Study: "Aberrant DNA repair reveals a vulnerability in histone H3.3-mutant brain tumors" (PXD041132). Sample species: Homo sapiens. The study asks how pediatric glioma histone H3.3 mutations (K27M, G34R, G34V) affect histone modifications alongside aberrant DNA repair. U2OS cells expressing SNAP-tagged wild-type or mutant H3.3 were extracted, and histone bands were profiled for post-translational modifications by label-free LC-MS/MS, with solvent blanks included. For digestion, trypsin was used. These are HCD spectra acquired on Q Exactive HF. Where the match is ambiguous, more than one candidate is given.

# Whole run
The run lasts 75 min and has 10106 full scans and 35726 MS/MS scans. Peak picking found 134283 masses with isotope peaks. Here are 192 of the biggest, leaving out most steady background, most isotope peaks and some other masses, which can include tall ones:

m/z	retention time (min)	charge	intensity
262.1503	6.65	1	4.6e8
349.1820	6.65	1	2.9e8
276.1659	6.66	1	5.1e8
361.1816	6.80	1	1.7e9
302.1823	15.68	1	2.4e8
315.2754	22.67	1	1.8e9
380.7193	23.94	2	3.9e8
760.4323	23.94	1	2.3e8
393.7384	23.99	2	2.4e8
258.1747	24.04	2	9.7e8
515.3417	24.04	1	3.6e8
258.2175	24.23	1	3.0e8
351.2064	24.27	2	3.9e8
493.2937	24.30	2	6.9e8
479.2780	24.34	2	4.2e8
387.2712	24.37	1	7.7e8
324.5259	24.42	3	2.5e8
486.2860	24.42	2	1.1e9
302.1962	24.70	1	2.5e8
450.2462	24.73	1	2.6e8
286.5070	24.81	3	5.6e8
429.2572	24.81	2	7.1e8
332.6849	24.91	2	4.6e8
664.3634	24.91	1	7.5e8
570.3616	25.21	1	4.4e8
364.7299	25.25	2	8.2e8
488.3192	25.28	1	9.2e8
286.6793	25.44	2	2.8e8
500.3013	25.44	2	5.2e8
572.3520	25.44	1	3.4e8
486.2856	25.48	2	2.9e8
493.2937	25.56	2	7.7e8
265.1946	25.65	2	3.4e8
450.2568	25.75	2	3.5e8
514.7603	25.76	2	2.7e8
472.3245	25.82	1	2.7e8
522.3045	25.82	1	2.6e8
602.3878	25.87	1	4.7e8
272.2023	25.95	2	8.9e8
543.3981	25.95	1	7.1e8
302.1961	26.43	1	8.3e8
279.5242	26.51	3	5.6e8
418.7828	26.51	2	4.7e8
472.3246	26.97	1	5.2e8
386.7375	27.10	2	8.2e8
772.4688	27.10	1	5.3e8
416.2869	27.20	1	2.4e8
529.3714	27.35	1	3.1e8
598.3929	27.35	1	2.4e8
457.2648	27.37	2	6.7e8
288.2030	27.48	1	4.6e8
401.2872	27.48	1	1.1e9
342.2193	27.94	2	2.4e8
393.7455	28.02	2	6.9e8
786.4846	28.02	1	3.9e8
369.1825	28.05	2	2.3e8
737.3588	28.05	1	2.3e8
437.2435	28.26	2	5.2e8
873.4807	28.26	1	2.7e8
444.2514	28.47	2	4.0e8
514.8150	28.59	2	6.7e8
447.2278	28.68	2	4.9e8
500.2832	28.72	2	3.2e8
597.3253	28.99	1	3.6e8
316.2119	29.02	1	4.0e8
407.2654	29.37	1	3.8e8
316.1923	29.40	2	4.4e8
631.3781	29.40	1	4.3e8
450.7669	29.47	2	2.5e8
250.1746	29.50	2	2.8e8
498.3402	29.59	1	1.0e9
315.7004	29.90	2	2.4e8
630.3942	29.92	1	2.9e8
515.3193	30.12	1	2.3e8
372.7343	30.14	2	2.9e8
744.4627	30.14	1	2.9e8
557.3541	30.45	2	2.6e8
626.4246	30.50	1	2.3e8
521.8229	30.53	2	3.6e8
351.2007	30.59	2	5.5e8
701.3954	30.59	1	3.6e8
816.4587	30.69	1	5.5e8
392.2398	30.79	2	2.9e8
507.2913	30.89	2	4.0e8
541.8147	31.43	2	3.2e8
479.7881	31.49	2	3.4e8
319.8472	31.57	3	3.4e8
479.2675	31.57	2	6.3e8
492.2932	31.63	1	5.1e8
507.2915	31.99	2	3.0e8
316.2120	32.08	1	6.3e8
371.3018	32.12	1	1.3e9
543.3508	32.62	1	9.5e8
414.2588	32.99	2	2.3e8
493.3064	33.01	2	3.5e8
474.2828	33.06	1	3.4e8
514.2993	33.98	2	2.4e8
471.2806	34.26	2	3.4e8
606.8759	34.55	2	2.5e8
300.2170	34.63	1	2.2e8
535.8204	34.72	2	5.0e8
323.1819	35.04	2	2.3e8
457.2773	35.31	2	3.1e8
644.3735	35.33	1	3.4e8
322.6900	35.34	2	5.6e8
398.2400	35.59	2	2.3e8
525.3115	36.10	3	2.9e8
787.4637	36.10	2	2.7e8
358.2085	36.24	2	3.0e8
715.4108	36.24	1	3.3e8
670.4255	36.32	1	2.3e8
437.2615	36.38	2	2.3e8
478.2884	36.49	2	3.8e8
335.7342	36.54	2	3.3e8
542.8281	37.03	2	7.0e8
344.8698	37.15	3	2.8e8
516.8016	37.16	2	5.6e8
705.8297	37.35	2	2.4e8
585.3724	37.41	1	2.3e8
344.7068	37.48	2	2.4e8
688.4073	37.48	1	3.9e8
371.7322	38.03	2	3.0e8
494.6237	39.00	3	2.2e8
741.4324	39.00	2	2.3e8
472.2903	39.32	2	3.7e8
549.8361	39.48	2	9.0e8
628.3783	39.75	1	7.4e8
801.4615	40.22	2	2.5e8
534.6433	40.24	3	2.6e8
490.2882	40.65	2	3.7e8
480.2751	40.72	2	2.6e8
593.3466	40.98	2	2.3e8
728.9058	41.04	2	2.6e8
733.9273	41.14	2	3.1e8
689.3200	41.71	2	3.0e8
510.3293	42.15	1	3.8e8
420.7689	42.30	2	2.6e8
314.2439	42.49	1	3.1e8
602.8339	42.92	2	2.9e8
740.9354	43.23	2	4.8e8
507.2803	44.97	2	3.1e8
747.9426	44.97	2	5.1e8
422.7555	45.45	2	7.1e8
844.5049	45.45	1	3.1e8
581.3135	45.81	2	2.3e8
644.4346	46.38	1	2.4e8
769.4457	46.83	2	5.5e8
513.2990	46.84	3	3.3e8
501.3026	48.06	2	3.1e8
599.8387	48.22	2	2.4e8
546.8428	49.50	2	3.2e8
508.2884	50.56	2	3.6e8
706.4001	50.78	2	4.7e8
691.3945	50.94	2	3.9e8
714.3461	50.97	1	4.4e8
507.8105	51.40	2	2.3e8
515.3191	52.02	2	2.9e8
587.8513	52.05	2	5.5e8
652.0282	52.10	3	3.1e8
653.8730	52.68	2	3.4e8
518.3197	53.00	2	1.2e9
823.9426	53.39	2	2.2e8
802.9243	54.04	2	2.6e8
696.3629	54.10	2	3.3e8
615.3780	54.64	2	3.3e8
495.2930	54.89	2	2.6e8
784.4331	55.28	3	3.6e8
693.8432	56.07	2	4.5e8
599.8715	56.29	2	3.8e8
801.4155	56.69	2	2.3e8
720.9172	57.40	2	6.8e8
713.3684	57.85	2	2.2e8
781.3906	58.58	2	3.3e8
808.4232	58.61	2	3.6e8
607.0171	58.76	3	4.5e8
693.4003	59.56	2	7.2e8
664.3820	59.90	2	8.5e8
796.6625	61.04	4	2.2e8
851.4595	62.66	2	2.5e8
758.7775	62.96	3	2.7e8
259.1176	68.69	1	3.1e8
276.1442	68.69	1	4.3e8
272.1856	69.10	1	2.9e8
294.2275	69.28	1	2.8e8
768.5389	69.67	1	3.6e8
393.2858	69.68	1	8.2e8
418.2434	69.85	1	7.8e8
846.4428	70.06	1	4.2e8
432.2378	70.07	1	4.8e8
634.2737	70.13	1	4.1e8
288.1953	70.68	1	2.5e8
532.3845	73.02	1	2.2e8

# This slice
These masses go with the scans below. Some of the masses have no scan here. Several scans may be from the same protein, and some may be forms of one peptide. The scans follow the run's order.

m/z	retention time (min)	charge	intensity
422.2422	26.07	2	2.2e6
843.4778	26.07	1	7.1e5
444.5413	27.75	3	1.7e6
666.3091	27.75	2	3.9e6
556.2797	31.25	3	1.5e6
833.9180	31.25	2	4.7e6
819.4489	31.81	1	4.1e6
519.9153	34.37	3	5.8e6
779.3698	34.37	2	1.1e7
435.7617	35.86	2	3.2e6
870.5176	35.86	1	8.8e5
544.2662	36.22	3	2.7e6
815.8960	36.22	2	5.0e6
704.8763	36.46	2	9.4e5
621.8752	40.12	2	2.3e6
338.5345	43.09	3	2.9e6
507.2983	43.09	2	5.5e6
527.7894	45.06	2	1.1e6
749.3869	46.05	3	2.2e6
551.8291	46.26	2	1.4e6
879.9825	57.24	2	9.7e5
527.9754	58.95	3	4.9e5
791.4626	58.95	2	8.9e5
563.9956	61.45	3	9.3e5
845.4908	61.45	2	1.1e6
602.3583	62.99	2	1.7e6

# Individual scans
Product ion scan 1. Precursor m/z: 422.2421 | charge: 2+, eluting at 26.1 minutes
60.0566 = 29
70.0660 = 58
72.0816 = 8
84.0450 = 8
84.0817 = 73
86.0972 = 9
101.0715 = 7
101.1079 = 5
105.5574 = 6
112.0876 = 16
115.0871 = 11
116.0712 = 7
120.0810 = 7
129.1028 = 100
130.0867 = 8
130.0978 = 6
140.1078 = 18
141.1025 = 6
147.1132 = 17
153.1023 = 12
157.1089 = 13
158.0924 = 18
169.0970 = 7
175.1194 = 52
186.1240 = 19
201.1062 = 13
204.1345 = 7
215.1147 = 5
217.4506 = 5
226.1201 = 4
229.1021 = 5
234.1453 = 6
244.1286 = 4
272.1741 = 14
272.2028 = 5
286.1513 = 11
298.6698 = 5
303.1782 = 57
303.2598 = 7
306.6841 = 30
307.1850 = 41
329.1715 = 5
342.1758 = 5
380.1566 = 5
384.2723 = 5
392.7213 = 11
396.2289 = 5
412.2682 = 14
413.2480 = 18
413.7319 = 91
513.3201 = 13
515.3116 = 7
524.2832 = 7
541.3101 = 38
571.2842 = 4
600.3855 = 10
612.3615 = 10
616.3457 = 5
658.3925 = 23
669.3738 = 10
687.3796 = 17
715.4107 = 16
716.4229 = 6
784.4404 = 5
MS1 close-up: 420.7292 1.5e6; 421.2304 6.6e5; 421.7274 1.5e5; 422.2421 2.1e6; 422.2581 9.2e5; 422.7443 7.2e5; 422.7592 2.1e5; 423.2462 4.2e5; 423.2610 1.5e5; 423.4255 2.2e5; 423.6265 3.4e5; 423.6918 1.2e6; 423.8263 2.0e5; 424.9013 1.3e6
Proposed sequence: RAALEQR (confidence 0.85)
Source protein: Nestin (NES, P48681) (or a close relative)
Explained peaks: 175.1194 -> y1 | 303.1782 -> y2 | 616.3457 -> y5 | 687.3796 -> y6 | 412.2682 -> b4 | 541.3101 -> b5 | 669.3738 -> b6 | 157.1089 -> y1-H2O | 158.0924 -> y1-NH3 | 286.1513 -> y2-NH3 | 524.2832 -> b5-NH3 | 384.2723 -> a4 | 413.7319 -> p-NH3++ | 84.0450 -> immonium E-H2O | 86.0972 -> immonium L/I | 101.0715 -> immonium Q | 112.0876 -> immonium R-NH3

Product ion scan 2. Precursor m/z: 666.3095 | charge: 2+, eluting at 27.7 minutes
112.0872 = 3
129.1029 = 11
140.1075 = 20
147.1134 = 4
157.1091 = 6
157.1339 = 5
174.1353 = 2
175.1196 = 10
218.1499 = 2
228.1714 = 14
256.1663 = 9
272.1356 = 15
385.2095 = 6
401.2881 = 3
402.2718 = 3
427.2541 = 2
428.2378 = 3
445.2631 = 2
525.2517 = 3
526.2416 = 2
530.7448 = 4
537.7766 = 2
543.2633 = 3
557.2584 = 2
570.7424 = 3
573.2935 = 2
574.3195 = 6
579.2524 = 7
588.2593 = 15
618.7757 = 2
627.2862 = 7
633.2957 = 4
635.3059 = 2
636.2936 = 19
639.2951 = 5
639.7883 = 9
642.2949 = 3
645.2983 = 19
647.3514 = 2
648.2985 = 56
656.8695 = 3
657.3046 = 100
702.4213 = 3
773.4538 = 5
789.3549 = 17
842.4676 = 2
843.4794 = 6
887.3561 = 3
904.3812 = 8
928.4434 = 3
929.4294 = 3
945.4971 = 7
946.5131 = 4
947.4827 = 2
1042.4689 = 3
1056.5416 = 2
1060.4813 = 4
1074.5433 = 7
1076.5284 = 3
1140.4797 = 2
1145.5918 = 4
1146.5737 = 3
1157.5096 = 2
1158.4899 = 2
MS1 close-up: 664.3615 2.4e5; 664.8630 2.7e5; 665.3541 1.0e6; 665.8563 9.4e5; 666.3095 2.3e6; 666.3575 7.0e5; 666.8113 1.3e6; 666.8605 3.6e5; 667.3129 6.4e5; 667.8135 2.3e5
Proposed sequence: RDRDGYSYGSR (confidence 0.99)
Source protein: Serine/arginine-rich splicing factor 6 (SRSF6, Q13247)
Explained peaks: 175.1196 -> y1 | 789.3549 -> y7 | 904.3812 -> y8 | 1060.4813 -> y9 | 530.7448 -> y9++ | 588.2593 -> y10++ | 272.1356 -> b2 | 428.2378 -> b3 | 543.2633 -> b4 | 1157.5096 -> b10 | 579.2524 -> b10++ | 157.1091 -> y1-H2O | 887.3561 -> y8-NH3 | 1042.4689 -> y9-H2O | 1158.4899 -> y10-NH3 | 525.2517 -> b4-H2O | 526.2416 -> b4-NH3 | 1140.4797 -> b10-NH3 | 570.7424 -> b10-NH3++ | 657.3046 -> p-H2O++ | 112.0872 -> immonium R-NH3

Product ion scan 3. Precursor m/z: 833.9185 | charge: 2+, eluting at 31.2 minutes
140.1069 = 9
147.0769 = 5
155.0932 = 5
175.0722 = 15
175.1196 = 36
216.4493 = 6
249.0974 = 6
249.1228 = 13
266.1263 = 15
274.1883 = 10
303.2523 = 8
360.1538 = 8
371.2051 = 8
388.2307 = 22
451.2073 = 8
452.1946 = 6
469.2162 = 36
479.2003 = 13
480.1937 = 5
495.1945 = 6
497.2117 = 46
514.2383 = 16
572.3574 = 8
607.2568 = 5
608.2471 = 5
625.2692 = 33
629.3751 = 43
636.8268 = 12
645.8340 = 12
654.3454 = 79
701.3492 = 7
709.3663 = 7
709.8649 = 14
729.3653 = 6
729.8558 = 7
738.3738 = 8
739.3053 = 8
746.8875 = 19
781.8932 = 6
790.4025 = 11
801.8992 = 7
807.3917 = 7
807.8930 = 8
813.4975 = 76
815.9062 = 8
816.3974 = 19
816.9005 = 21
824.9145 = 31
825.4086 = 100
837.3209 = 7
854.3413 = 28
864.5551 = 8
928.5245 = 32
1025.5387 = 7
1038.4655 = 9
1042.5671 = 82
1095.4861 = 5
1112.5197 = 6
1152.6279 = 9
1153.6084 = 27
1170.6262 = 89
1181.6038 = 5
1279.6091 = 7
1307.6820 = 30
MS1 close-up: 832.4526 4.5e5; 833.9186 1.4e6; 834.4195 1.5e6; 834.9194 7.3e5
Proposed sequence: SSGQHQNDK[+56.0262]GK[+56.0262]NVR (confidence 0.90)
Source protein: Basigin (BSG, P35613)
Explained peaks: 175.1196 -> y1 | 274.1883 -> y2 | 388.2307 -> y3 | 572.3574 -> y4 | 629.3751 -> y5 | 813.4975 -> y6 | 928.5245 -> y7 | 1042.5671 -> y8 | 1170.6262 -> y9 | 1307.6820 -> y10 | 654.3454 -> y10++ | 746.8875 -> y12++ | 790.4025 -> y13++ | 175.0722 -> b2 | 360.1538 -> b4 | 497.2117 -> b5 | 625.2692 -> b6 | 854.3413 -> b8 | 1038.4655 -> b9 | 1095.4861 -> b10 | 1279.6091 -> b11 | 371.2051 -> y3-NH3 | 1025.5387 -> y8-NH3 | 1153.6084 -> y9-NH3 | 645.8340 -> y10-NH3++ | 709.3663 -> y11-H2O++ | 709.8649 -> y11-NH3++ | 738.3738 -> y12-NH3++ | 781.8932 -> y13-NH3++ | 479.2003 -> b5-H2O | 607.2568 -> b6-H2O | 608.2471 -> b6-NH3 | 837.3209 -> b8-NH3 | 147.0769 -> a2 | 469.2162 -> a5 | 824.9145 -> p-H2O++ | 825.4086 -> p-NH3++ | 266.1263 -> int. QH | 451.2073 -> int. GQHQ | 495.1945 -> int. HQND

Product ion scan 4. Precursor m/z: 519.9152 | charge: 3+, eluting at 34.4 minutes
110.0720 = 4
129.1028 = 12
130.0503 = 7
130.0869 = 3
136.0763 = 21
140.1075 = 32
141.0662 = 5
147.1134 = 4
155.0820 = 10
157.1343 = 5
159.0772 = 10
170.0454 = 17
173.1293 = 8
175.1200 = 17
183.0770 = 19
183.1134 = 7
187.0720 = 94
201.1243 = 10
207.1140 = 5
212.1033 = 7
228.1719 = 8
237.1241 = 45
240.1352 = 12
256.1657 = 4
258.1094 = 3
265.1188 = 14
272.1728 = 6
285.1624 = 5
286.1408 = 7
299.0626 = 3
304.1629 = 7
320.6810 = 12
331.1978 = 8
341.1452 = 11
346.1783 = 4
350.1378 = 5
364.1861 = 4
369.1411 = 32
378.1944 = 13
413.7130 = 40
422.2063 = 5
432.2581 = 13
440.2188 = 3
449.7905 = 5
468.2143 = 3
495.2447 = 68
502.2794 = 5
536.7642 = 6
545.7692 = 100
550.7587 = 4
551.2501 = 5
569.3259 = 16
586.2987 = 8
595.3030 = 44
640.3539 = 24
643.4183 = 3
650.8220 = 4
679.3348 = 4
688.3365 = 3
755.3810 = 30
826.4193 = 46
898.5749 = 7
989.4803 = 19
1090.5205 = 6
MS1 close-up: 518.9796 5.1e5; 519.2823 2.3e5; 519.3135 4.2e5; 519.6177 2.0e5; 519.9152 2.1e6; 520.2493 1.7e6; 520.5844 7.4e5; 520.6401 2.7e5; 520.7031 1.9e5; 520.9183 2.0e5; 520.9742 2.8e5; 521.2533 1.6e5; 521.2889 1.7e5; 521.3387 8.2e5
Proposed sequence: [-17.0265]-QAGEVTYADAHKER (confidence 0.99)
Source protein: Serine/arginine-rich splicing factor 6 (SRSF6, Q13247)
Explained peaks: 175.1200 -> y1 | 304.1629 -> y2 | 432.2581 -> y3 | 285.1624 -> y4++ | 640.3539 -> y5 | 320.6810 -> y5++ | 755.3810 -> y6 | 378.1944 -> y6++ | 826.4193 -> y7 | 413.7130 -> y7++ | 989.4803 -> y8 | 495.2447 -> y8++ | 545.7692 -> y9++ | 595.3030 -> y10++ | 688.3365 -> y12++ | 183.0770 -> b2 | 369.1411 -> b4 | 468.2143 -> b5 | 536.7642 -> y9-H2O++ | 586.2987 -> y10-H2O++ | 650.8220 -> y11-H2O++ | 679.3348 -> y12-H2O++ | 551.2501 -> b6-H2O | 155.0820 -> a2 | 212.1033 -> a3 | 341.1452 -> a4 | 440.2188 -> a5 | 159.0772 -> int. GE-CO | 173.1293 -> int. VT-CO | 183.1134 -> int. VT-H2O | 187.0720 -> int. GE | 201.1243 -> int. VT | 237.1241 -> int. TY-CO | 258.1094 -> int. AGE | 265.1188 -> int. TY | 286.1408 -> int. GEV | 346.1783 -> int. VTY-H2O | 350.1378 -> int. YAD | 364.1861 -> int. VTY | 110.0720 -> immonium H | 136.0763 -> immonium Y

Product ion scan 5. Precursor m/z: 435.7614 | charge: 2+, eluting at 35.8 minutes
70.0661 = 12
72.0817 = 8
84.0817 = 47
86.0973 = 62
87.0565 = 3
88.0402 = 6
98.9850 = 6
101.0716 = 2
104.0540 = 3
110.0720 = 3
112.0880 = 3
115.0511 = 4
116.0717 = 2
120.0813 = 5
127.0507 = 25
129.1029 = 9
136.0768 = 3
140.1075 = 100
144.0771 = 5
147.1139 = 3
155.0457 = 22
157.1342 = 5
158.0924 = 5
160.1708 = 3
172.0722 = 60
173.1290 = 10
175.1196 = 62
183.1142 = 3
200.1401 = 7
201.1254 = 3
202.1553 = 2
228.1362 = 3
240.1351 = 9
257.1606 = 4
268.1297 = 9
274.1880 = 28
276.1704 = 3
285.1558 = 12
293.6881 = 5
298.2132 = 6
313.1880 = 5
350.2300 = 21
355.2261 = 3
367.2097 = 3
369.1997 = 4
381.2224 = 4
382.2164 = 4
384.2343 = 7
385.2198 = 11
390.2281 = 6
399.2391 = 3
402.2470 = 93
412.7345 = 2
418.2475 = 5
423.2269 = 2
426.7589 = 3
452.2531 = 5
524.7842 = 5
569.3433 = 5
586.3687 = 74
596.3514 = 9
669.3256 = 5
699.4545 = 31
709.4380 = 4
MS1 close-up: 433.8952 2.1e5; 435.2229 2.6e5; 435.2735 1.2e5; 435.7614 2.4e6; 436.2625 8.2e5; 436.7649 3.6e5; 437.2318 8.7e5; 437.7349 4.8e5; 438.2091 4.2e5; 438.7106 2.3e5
Proposed sequence: GNLK[+56.0262]QVR (confidence 0.90)
Source protein: Paraspeckle component 1 (PSPC1, Q8WXF1)
Explained peaks: 175.1196 -> y1 | 274.1880 -> y2 | 402.2470 -> y3 | 586.3687 -> y4 | 293.6881 -> y4++ | 699.4545 -> y5 | 350.2300 -> y5++ | 172.0722 -> b2 | 285.1558 -> b3 | 158.0924 -> y1-NH3 | 384.2343 -> y3-H2O | 385.2198 -> y3-NH3 | 569.3433 -> y4-NH3 | 155.0457 -> b2-NH3 | 268.1297 -> b3-NH3 | 452.2531 -> b4-NH3 | 144.0771 -> a2 | 257.1606 -> a3 | 426.7589 -> p-H2O++ | 200.1401 -> int. NL-CO | 228.1362 -> int. NL | 298.2132 -> int. LK[+56.0262] | 313.1880 -> int. K[+56.0262]Q | 72.0817 -> immonium V | 86.0973 -> immonium L/I | 87.0565 -> immonium N | 101.0716 -> immonium Q | 112.0880 -> immonium R-NH3

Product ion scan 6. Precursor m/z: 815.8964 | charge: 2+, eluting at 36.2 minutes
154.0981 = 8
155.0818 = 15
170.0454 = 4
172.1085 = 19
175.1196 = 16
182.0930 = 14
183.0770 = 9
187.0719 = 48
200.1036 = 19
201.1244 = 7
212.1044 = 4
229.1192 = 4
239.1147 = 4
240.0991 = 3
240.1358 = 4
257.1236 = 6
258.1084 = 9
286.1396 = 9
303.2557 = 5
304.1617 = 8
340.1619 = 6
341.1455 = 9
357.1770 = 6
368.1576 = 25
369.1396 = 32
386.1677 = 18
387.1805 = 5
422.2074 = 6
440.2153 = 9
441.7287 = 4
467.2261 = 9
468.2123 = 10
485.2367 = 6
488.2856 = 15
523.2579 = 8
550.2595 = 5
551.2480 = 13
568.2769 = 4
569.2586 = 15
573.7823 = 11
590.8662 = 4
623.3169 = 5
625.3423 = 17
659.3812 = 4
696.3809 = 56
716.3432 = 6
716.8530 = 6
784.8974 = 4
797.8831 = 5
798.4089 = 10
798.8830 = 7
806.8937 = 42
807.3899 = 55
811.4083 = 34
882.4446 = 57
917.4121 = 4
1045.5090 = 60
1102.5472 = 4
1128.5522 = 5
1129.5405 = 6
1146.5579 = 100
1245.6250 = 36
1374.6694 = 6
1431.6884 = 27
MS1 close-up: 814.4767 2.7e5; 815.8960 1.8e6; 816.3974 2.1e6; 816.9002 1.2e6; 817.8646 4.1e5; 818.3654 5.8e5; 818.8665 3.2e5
Proposed sequence: QAGEVTYADAHK[+56.0262]ER (confidence 0.90)
Source protein: Serine/arginine-rich splicing factor 6 (SRSF6, Q13247)
Explained peaks: 175.1196 -> y1 | 304.1617 -> y2 | 488.2856 -> y3 | 625.3423 -> y4 | 696.3809 -> y5 | 811.4083 -> y6 | 882.4446 -> y7 | 441.7287 -> y7++ | 1045.5090 -> y8 | 523.2579 -> y8++ | 1146.5579 -> y9 | 573.7823 -> y9++ | 1245.6250 -> y10 | 623.3169 -> y10++ | 1374.6694 -> y11 | 1431.6884 -> y12 | 716.3432 -> y12++ | 200.1036 -> b2 | 257.1236 -> b3 | 386.1677 -> b4 | 485.2367 -> b5 | 1128.5522 -> y9-H2O | 1129.5405 -> y9-NH3 | 182.0930 -> b2-H2O | 183.0770 -> b2-NH3 | 239.1147 -> b3-H2O | 240.0991 -> b3-NH3 | 368.1576 -> b4-H2O | 369.1396 -> b4-NH3 | 467.2261 -> b5-H2O | 468.2123 -> b5-NH3 | 568.2769 -> b6-H2O | 569.2586 -> b6-NH3 | 172.1085 -> a2 | 806.8937 -> p-H2O++ | 807.3899 -> p-NH3++ | 187.0719 -> int. GE | 201.1244 -> int. VT | 229.1192 -> int. EV | 258.1084 -> int. AGE | 286.1396 -> int. GEV | 357.1770 -> int. AGEV

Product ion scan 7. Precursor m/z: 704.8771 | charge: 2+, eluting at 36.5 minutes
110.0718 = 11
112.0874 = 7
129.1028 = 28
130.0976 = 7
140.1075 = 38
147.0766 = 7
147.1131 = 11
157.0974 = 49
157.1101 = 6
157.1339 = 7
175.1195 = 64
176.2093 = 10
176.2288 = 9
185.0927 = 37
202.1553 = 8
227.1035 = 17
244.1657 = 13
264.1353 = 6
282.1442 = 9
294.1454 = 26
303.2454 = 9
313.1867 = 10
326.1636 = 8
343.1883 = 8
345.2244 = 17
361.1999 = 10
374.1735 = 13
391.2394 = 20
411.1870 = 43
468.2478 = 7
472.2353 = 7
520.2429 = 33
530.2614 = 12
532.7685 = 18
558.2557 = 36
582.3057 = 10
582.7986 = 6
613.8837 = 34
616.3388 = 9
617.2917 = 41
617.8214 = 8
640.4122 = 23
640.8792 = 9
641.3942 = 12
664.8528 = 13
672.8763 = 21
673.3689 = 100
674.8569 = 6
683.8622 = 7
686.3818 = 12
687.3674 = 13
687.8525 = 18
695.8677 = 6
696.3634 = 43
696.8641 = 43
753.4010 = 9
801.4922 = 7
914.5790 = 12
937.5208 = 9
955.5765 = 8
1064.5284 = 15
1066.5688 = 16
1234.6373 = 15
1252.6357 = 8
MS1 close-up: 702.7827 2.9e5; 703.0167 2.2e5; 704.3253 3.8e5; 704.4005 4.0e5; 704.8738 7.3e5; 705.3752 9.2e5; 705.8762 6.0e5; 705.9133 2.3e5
Proposed sequence: WREK[+56.0262]HAAEVAR (confidence 0.90)
Source protein: Nestin (NES, P48681)
Explained peaks: 175.1195 -> y1 | 345.2244 -> y3 | 616.3388 -> y6 | 753.4010 -> y7 | 937.5208 -> y8 | 1066.5688 -> y9 | 343.1883 -> b2 | 472.2353 -> b3 | 468.2478 -> b7++ | 1064.5284 -> b8 | 532.7685 -> b8++ | 582.3057 -> b9++ | 1234.6373 -> b10 | 617.8214 -> b10++ | 157.1101 -> y1-H2O | 326.1636 -> b2-NH3 | 695.8677 -> p-H2O++ | 696.3634 -> p-NH3++ | 110.0718 -> immonium H | 112.0874 -> immonium R-NH3 | 696.8641 -> p-NH3++ isotope

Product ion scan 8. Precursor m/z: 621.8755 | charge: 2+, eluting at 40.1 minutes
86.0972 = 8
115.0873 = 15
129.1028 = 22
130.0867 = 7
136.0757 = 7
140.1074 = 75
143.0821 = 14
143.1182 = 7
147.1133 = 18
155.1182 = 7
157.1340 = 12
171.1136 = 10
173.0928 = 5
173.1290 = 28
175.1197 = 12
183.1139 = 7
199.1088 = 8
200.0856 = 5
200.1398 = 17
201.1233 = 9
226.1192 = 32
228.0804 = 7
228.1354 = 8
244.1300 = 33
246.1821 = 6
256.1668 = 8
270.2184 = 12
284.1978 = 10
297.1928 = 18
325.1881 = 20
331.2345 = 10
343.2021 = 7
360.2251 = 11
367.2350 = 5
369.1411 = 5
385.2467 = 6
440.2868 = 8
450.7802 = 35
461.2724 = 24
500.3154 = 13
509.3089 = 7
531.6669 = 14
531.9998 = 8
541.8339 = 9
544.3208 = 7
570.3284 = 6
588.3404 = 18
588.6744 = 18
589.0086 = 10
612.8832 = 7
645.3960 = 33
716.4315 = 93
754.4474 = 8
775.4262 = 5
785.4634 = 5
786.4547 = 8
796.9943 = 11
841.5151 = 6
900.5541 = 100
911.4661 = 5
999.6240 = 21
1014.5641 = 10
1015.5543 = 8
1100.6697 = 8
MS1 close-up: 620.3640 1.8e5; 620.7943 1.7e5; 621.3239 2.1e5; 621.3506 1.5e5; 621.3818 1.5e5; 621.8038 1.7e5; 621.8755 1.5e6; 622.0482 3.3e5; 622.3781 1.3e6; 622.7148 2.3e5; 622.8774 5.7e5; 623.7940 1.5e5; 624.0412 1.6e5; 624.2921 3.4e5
Proposed sequence: AATVK[+56.0262]AK[+56.0262]TNVK (confidence 0.90)
Source protein: cAMP-dependent protein kinase type I-alpha regulatory subunit (PRKAR1A, P10644)
Explained peaks: 147.1133 -> y1 | 246.1821 -> y2 | 360.2251 -> y3 | 461.2724 -> y4 | 645.3960 -> y5 | 716.4315 -> y6 | 900.5541 -> y7 | 450.7802 -> y7++ | 999.6240 -> y8 | 500.3154 -> y8++ | 1100.6697 -> y9 | 143.0821 -> b2 | 244.1300 -> b3 | 343.2021 -> b4 | 129.1028 -> y1-H2O | 130.0867 -> y1-NH3 | 541.8339 -> y9-H2O++ | 226.1192 -> b3-H2O | 325.1881 -> b4-H2O | 509.3089 -> b5-H2O | 115.0873 -> a2 | 173.0928 -> int. AT | 173.1290 -> int. TV-CO | 183.1139 -> int. TV-H2O | 201.1233 -> int. TV | 256.1668 -> int. K[+56.0262]A | 284.1978 -> int. VK[+56.0262] | 367.2350 -> int. TVK[+56.0262]-H2O | 385.2467 -> int. TVK[+56.0262] | 440.2868 -> int. K[+56.0262]AK[+56.0262]

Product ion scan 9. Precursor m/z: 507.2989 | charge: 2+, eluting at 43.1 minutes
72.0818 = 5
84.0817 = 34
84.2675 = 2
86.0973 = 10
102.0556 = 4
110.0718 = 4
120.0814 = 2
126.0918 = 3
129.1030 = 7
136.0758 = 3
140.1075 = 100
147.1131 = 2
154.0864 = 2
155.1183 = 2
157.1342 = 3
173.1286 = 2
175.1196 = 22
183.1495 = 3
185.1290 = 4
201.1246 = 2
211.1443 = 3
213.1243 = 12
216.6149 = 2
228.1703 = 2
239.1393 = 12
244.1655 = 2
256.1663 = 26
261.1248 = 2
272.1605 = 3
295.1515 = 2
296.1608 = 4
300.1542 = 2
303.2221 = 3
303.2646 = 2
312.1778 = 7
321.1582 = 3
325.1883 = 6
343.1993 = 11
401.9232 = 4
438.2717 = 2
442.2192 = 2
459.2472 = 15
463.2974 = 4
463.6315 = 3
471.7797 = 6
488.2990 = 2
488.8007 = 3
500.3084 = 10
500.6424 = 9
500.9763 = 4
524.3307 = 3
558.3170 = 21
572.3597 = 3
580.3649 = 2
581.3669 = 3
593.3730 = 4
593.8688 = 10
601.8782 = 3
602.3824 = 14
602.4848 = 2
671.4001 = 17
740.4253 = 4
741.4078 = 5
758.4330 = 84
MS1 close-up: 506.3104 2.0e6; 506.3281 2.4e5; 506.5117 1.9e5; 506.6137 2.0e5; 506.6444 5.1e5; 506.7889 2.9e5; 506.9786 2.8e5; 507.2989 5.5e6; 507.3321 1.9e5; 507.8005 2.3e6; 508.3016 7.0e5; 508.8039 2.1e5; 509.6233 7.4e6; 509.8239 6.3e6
Proposed sequence: AK[+56.0262]SIVFHR (confidence 0.90)
Source protein: GTP-binding nuclear protein Ran (RAN, P62826)
Explained peaks: 175.1196 -> y1 | 312.1778 -> y2 | 459.2472 -> y3 | 558.3170 -> y4 | 671.4001 -> y5 | 758.4330 -> y6 | 471.7797 -> y7++ | 256.1663 -> b2 | 343.1993 -> b3 | 295.1515 -> y2-NH3 | 442.2192 -> y3-NH3 | 740.4253 -> y6-H2O | 741.4078 -> y6-NH3 | 239.1393 -> b2-NH3 | 325.1883 -> b3-H2O | 438.2717 -> b4-H2O | 228.1703 -> a2 | 173.1286 -> int. SI-CO | 201.1246 -> int. SI | 244.1655 -> int. K[+56.0262]S-CO | 272.1605 -> int. K[+56.0262]S | 72.0818 -> immonium V | 86.0973 -> immonium L/I | 110.0718 -> immonium H | 120.0814 -> immonium F

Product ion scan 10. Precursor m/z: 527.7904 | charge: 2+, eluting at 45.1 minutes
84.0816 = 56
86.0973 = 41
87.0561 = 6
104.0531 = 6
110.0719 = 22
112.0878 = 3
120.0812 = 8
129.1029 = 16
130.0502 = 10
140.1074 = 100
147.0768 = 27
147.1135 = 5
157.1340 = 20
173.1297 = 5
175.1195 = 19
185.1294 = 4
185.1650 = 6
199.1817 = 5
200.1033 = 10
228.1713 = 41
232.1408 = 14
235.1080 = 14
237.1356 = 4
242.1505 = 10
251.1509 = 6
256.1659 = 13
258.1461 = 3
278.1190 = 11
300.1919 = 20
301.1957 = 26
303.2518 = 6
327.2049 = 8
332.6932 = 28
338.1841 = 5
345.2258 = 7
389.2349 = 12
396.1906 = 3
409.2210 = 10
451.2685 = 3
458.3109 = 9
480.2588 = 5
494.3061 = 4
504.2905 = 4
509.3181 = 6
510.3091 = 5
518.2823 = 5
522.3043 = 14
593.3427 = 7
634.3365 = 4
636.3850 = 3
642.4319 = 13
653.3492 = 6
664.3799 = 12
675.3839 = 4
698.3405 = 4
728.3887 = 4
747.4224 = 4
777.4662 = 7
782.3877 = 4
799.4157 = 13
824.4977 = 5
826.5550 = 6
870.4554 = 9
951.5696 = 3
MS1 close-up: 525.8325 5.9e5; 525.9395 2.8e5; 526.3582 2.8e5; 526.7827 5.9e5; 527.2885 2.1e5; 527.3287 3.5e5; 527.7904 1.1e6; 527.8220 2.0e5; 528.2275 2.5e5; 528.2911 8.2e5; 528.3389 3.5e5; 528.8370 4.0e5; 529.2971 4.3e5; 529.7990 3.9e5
Proposed sequence: K[+56.0262]AATVHLMQ (confidence 0.85)
Source protein: Tetratricopeptide repeat protein 38 (TTC38, Q5R3I4)
Explained peaks: 147.0768 -> y1 | 278.1190 -> y2 | 728.3887 -> y6 | 799.4157 -> y7 | 870.4554 -> y8 | 256.1659 -> b2 | 327.2049 -> b3 | 664.3799 -> b6 | 332.6932 -> b6++ | 777.4662 -> b7 | 389.2349 -> b7++ | 130.0502 -> y1-NH3 | 782.3877 -> y7-NH3 | 509.3181 -> b5-H2O | 157.1340 -> a1 | 228.1713 -> a2 | 636.3850 -> a6 | 338.1841 -> int. TVH | 409.2210 -> int. ATVH | 451.2685 -> int. TVHL | 86.0973 -> immonium L/I | 104.0531 -> immonium M | 110.0719 -> immonium H

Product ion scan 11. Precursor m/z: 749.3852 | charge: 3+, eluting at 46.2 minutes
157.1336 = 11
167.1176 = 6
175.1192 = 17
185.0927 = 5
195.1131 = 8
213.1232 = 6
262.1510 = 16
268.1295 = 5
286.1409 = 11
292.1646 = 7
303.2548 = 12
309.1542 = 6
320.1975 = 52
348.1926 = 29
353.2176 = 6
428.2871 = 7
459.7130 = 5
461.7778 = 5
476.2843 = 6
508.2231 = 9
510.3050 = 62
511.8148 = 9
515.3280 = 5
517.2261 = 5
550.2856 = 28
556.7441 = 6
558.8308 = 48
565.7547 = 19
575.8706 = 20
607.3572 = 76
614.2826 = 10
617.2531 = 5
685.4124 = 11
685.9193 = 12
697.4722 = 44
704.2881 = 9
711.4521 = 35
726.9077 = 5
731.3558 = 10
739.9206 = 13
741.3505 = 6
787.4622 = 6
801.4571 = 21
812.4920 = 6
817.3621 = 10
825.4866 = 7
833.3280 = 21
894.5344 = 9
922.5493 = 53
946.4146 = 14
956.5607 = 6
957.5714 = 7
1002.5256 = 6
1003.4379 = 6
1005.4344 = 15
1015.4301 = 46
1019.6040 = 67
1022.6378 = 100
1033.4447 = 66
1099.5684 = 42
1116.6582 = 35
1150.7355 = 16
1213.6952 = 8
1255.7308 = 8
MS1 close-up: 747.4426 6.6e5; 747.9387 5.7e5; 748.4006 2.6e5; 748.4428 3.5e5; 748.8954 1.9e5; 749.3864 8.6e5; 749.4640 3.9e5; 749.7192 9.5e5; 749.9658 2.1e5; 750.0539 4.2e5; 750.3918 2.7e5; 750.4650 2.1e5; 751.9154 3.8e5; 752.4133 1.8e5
Proposed sequence: TDSREDEISPPPPNPVVK[+56.0262]GR (confidence 0.85)
Source protein: cAMP-dependent protein kinase type I-alpha regulatory subunit (PRKAR1A, P10644)
Explained peaks: 175.1192 -> y1 | 515.3280 -> y4 | 711.4521 -> y6 | 922.5493 -> y8 | 461.7778 -> y8++ | 1019.6040 -> y9 | 510.3050 -> y9++ | 1116.6582 -> y10 | 558.8308 -> y10++ | 607.3572 -> y11++ | 704.2881 -> b6 | 833.3280 -> b7 | 946.4146 -> b8 | 1033.4447 -> b9 | 517.2261 -> b9++ | 565.7547 -> b10++ | 614.2826 -> b11++ | 1015.4301 -> b9-H2O | 508.2231 -> b9-H2O++ | 556.7441 -> b10-H2O++ | 167.1176 -> int. PP-CO | 185.0927 -> int. SP | 195.1131 -> int. PP | 292.1646 -> int. PPP | 309.1542 -> int. PPN

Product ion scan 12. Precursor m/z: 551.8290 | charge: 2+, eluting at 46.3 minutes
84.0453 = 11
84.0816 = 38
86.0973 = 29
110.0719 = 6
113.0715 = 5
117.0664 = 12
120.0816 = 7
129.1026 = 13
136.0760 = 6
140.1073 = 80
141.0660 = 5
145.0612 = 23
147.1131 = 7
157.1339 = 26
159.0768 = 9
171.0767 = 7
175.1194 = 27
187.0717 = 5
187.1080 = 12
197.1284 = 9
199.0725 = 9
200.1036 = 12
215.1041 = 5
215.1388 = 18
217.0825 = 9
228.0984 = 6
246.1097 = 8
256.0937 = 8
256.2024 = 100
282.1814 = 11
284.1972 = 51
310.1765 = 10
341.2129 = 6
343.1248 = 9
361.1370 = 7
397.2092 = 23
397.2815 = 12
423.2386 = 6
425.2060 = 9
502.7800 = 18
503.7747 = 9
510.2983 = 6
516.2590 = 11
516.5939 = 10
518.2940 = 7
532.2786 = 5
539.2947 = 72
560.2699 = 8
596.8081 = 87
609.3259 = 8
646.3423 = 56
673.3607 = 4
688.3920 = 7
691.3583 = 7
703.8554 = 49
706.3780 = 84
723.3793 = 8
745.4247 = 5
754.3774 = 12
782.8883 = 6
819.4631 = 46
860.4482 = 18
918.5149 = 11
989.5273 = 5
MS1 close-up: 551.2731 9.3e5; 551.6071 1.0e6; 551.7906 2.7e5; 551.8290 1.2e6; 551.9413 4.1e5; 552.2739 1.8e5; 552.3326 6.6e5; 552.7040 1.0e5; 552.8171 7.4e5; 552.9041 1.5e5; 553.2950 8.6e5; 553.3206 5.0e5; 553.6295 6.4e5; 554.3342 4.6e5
Proposed sequence: K[+56.0262]VIPK[+56.0262]DYK (confidence 0.90)
Source protein: cAMP-dependent protein kinase type I-alpha regulatory subunit (PRKAR1A, P10644) (or a close relative)
Explained peaks: 147.1131 -> y1 | 310.1765 -> y2 | 425.2060 -> y3 | 609.3259 -> y4 | 706.3780 -> y5 | 819.4631 -> y6 | 284.1972 -> b2 | 397.2815 -> b3 | 129.1026 -> y1-H2O | 157.1339 -> a1 | 256.2024 -> a2 | 397.2092 -> int. PK[+56.0262]D | 560.2699 -> int. PK[+56.0262]DY | 84.0816 -> immonium K-NH3 | 86.0973 -> immonium L/I | 136.0760 -> immonium Y

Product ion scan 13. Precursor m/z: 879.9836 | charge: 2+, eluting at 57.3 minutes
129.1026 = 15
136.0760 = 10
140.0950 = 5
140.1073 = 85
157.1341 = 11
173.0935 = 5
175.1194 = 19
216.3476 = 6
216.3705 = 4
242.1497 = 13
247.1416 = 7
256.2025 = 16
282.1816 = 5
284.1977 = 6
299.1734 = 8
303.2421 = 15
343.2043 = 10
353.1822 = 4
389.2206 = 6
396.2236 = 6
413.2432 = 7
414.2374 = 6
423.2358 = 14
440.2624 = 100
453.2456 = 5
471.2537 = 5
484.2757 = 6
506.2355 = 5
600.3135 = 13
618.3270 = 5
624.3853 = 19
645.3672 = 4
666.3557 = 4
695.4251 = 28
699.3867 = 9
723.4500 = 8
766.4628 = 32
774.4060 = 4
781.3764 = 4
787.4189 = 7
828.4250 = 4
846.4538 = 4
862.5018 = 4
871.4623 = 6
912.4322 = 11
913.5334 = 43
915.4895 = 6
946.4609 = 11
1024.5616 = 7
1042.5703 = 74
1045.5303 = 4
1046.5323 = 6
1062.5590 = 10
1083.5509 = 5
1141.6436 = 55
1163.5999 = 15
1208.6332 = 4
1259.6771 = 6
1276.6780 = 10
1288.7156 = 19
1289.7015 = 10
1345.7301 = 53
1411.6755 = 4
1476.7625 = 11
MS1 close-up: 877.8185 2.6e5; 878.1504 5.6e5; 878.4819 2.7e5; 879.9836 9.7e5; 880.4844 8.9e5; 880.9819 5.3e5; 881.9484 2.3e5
Proposed sequence: ATGK[+56.0262]GFVEFAAK[+56.0262]PPAR (confidence 0.90)
Source protein: Paraspeckle component 1 (PSPC1, Q8WXF1)
Explained peaks: 175.1194 -> y1 | 343.2043 -> y3 | 440.2624 -> y4 | 624.3853 -> y5 | 695.4251 -> y6 | 766.4628 -> y7 | 913.5334 -> y8 | 1042.5703 -> y9 | 1141.6436 -> y10 | 1288.7156 -> y11 | 1345.7301 -> y12 | 173.0935 -> b2 | 414.2374 -> b4 | 471.2537 -> b5 | 618.3270 -> b6 | 423.2358 -> y4-NH3 | 1024.5616 -> y9-H2O | 396.2236 -> b4-H2O | 453.2456 -> b5-H2O | 600.3135 -> b6-H2O | 699.3867 -> b7-H2O | 828.4250 -> b8-H2O | 1046.5323 -> b10-H2O | 871.4623 -> p-NH3++ | 242.1497 -> int. GK[+56.0262] | 282.1816 -> int. K[+56.0262]P | 299.1734 -> int. GK[+56.0262]G | 389.2206 -> int. K[+56.0262]GF

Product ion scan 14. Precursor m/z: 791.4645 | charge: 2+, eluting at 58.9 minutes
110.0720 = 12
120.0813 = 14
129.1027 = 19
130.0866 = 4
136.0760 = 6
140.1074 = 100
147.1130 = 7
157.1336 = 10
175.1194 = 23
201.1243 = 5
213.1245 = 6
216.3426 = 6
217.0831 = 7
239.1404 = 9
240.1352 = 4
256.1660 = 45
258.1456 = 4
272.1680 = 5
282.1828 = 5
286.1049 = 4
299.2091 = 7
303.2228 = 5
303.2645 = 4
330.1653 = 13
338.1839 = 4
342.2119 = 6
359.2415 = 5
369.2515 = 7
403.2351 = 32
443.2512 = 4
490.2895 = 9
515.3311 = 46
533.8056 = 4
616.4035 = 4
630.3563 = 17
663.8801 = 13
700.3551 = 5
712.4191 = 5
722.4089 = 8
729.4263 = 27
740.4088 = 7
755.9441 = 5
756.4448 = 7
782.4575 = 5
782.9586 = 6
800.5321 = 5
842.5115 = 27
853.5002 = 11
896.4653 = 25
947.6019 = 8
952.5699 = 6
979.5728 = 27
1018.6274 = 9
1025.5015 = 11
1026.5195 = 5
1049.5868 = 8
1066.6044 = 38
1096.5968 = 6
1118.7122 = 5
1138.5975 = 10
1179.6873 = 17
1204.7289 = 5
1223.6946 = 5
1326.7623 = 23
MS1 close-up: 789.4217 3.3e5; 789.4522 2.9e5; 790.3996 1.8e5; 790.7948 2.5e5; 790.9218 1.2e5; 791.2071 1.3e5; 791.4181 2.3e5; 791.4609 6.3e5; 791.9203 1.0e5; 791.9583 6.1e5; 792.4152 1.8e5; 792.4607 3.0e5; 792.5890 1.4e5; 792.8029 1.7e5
Proposed sequence: AK[+56.0262]FLSHLVDGVK[+56.0262]R (confidence 0.90)
Source protein: Exportin-7 (XPO7, Q9UIA9)
Explained peaks: 175.1194 -> y1 | 359.2415 -> y2 | 515.3311 -> y4 | 630.3563 -> y5 | 729.4263 -> y6 | 842.5115 -> y7 | 979.5728 -> y8 | 490.2895 -> y8++ | 1066.6044 -> y9 | 533.8056 -> y9++ | 1179.6873 -> y10 | 1326.7623 -> y11 | 663.8801 -> y11++ | 755.9441 -> y12++ | 256.1660 -> b2 | 403.2351 -> b3 | 740.4088 -> b6 | 853.5002 -> b7 | 952.5699 -> b8 | 342.2119 -> y2-NH3 | 239.1404 -> b2-NH3 | 1049.5868 -> b9-H2O | 712.4191 -> a6 | 782.4575 -> p-H2O++ | 201.1243 -> int. LS | 338.1839 -> int. LSH | 110.0720 -> immonium H | 120.0813 -> immonium F | 756.4448 -> y12++ isotope | 782.9586 -> p-H2O++ isotope

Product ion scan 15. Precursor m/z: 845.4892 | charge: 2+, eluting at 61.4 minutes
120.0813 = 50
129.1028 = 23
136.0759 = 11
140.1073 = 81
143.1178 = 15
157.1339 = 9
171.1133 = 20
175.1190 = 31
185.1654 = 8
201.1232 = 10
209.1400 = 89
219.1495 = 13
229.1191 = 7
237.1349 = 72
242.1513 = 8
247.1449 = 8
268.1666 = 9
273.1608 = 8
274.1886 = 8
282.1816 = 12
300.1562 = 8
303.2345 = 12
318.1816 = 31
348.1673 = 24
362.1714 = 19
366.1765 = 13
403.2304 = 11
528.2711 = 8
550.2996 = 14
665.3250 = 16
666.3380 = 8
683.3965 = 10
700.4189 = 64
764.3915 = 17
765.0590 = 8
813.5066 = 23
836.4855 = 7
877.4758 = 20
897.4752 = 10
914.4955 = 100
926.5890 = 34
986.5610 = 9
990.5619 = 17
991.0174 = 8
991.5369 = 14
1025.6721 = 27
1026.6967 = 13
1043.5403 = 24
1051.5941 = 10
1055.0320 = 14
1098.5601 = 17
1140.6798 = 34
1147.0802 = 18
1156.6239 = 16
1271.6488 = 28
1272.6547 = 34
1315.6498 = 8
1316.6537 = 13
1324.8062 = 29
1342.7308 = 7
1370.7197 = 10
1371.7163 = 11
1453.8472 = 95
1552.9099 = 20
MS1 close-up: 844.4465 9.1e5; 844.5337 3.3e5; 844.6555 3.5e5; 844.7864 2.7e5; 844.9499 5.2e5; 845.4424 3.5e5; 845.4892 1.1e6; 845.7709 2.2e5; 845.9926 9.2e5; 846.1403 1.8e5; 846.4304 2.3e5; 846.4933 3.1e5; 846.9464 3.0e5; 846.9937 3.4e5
Proposed sequence: HVEK[+56.0262]DVLIPK[+56.0262]IMR (confidence 0.90)
Source protein: COX assembly mitochondrial protein homolog (CMC1, Q7Z7K0)
Explained peaks: 175.1190 -> y1 | 700.4189 -> y5 | 813.5066 -> y6 | 926.5890 -> y7 | 1140.6798 -> y9 | 1324.8062 -> y10 | 1453.8472 -> y11 | 1552.9099 -> y12 | 237.1349 -> b2 | 366.1765 -> b3 | 550.2996 -> b4 | 665.3250 -> b5 | 764.3915 -> b6 | 877.4758 -> b7 | 990.5619 -> b8 | 683.3965 -> y5-NH3 | 348.1673 -> b3-H2O | 209.1400 -> a2 | 836.4855 -> p-H2O++ | 201.1232 -> int. VE-CO | 229.1191 -> int. VE | 282.1816 -> int. PK[+56.0262] | 300.1562 -> int. K[+56.0262]D

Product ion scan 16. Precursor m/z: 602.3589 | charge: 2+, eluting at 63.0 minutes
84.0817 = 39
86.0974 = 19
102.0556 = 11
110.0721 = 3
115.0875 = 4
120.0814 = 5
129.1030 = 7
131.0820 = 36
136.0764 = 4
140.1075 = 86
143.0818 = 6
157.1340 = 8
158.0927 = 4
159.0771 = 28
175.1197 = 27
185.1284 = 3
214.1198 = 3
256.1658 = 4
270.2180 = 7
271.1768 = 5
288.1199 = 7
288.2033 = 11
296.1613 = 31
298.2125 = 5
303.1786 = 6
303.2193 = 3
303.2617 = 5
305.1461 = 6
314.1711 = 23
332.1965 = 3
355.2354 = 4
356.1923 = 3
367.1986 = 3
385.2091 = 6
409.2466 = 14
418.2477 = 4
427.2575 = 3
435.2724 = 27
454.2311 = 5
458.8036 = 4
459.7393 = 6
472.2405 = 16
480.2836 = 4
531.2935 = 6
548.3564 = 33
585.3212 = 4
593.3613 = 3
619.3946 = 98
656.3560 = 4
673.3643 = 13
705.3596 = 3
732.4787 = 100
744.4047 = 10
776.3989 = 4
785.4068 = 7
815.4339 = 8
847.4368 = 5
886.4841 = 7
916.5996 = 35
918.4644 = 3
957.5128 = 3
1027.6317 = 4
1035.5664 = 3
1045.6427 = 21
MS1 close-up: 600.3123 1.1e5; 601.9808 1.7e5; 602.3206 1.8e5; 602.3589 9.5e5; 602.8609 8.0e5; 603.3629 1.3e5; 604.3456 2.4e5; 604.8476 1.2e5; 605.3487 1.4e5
Proposed sequence: no confident match

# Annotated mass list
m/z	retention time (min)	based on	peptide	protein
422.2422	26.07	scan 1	RAALEQR	NES (or a close relative)
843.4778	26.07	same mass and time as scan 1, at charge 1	RAALEQR	NES (or a close relative)
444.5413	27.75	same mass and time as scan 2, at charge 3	RDRDGYSYGSR	SRSF6
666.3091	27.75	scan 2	RDRDGYSYGSR	SRSF6
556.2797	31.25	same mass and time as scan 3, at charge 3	SSGQHQNDK[+56.0262]GK[+56.0262]NVR	BSG
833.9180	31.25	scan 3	SSGQHQNDK[+56.0262]GK[+56.0262]NVR	BSG
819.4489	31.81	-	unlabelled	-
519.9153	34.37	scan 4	[-17.0265]-QAGEVTYADAHKER	SRSF6
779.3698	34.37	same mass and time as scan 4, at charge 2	[-17.0265]-QAGEVTYADAHKER	SRSF6
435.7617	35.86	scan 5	GNLK[+56.0262]QVR	PSPC1
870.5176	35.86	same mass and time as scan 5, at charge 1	GNLK[+56.0262]QVR	PSPC1
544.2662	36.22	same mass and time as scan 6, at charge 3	QAGEVTYADAHK[+56.0262]ER	SRSF6
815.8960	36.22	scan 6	QAGEVTYADAHK[+56.0262]ER	SRSF6
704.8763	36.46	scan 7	WREK[+56.0262]HAAEVAR	NES
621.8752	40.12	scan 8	AATVK[+56.0262]AK[+56.0262]TNVK	PRKAR1A
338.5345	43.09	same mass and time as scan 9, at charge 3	AK[+56.0262]SIVFHR	RAN
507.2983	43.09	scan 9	AK[+56.0262]SIVFHR	RAN
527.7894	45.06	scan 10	K[+56.0262]AATVHLMQ	TTC38
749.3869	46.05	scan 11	TDSREDEISPPPPNPVVK[+56.0262]GR	PRKAR1A
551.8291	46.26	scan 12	K[+56.0262]VIPK[+56.0262]DYK	PRKAR1A (or a close relative)
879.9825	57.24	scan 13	ATGK[+56.0262]GFVEFAAK[+56.0262]PPAR	PSPC1
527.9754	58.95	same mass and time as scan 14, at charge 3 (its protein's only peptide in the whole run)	AK[+56.0262]FLSHLVDGVK[+56.0262]R	XPO7 (rests on one peptide)
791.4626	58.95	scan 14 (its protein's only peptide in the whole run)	AK[+56.0262]FLSHLVDGVK[+56.0262]R	XPO7 (rests on one peptide)
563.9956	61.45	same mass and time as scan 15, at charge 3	HVEK[+56.0262]DVLIPK[+56.0262]IMR	CMC1
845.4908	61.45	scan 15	HVEK[+56.0262]DVLIPK[+56.0262]IMR	CMC1
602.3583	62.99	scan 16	unlabelled	-

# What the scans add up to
- Scans 1 and 7: 2 peptides of Nestin (NES, P48681). These scans cover residues 71-81 and 239-245 of its 1621 residues. 1 of the peptides could also come from a close relative.
- Scans 2, 4 and 6: 2 peptides of Serine/arginine-rich splicing factor 6 (SRSF6, Q13247). These scans cover residues 75-85 and 132-145 of its 344 residues.
- Scans 5 and 13: 2 peptides of Paraspeckle component 1 (PSPC1, Q8WXF1). These scans cover residues 5-11 and 195-210 of its 523 residues.
- Scans 8, 11 and 12: 3 peptides of cAMP-dependent protein kinase type I-alpha regulatory subunit (PRKAR1A, P10644). These scans cover residues 75-94, 116-123 and 212-222 of its 381 residues. 1 of the peptides could also come from a close relative.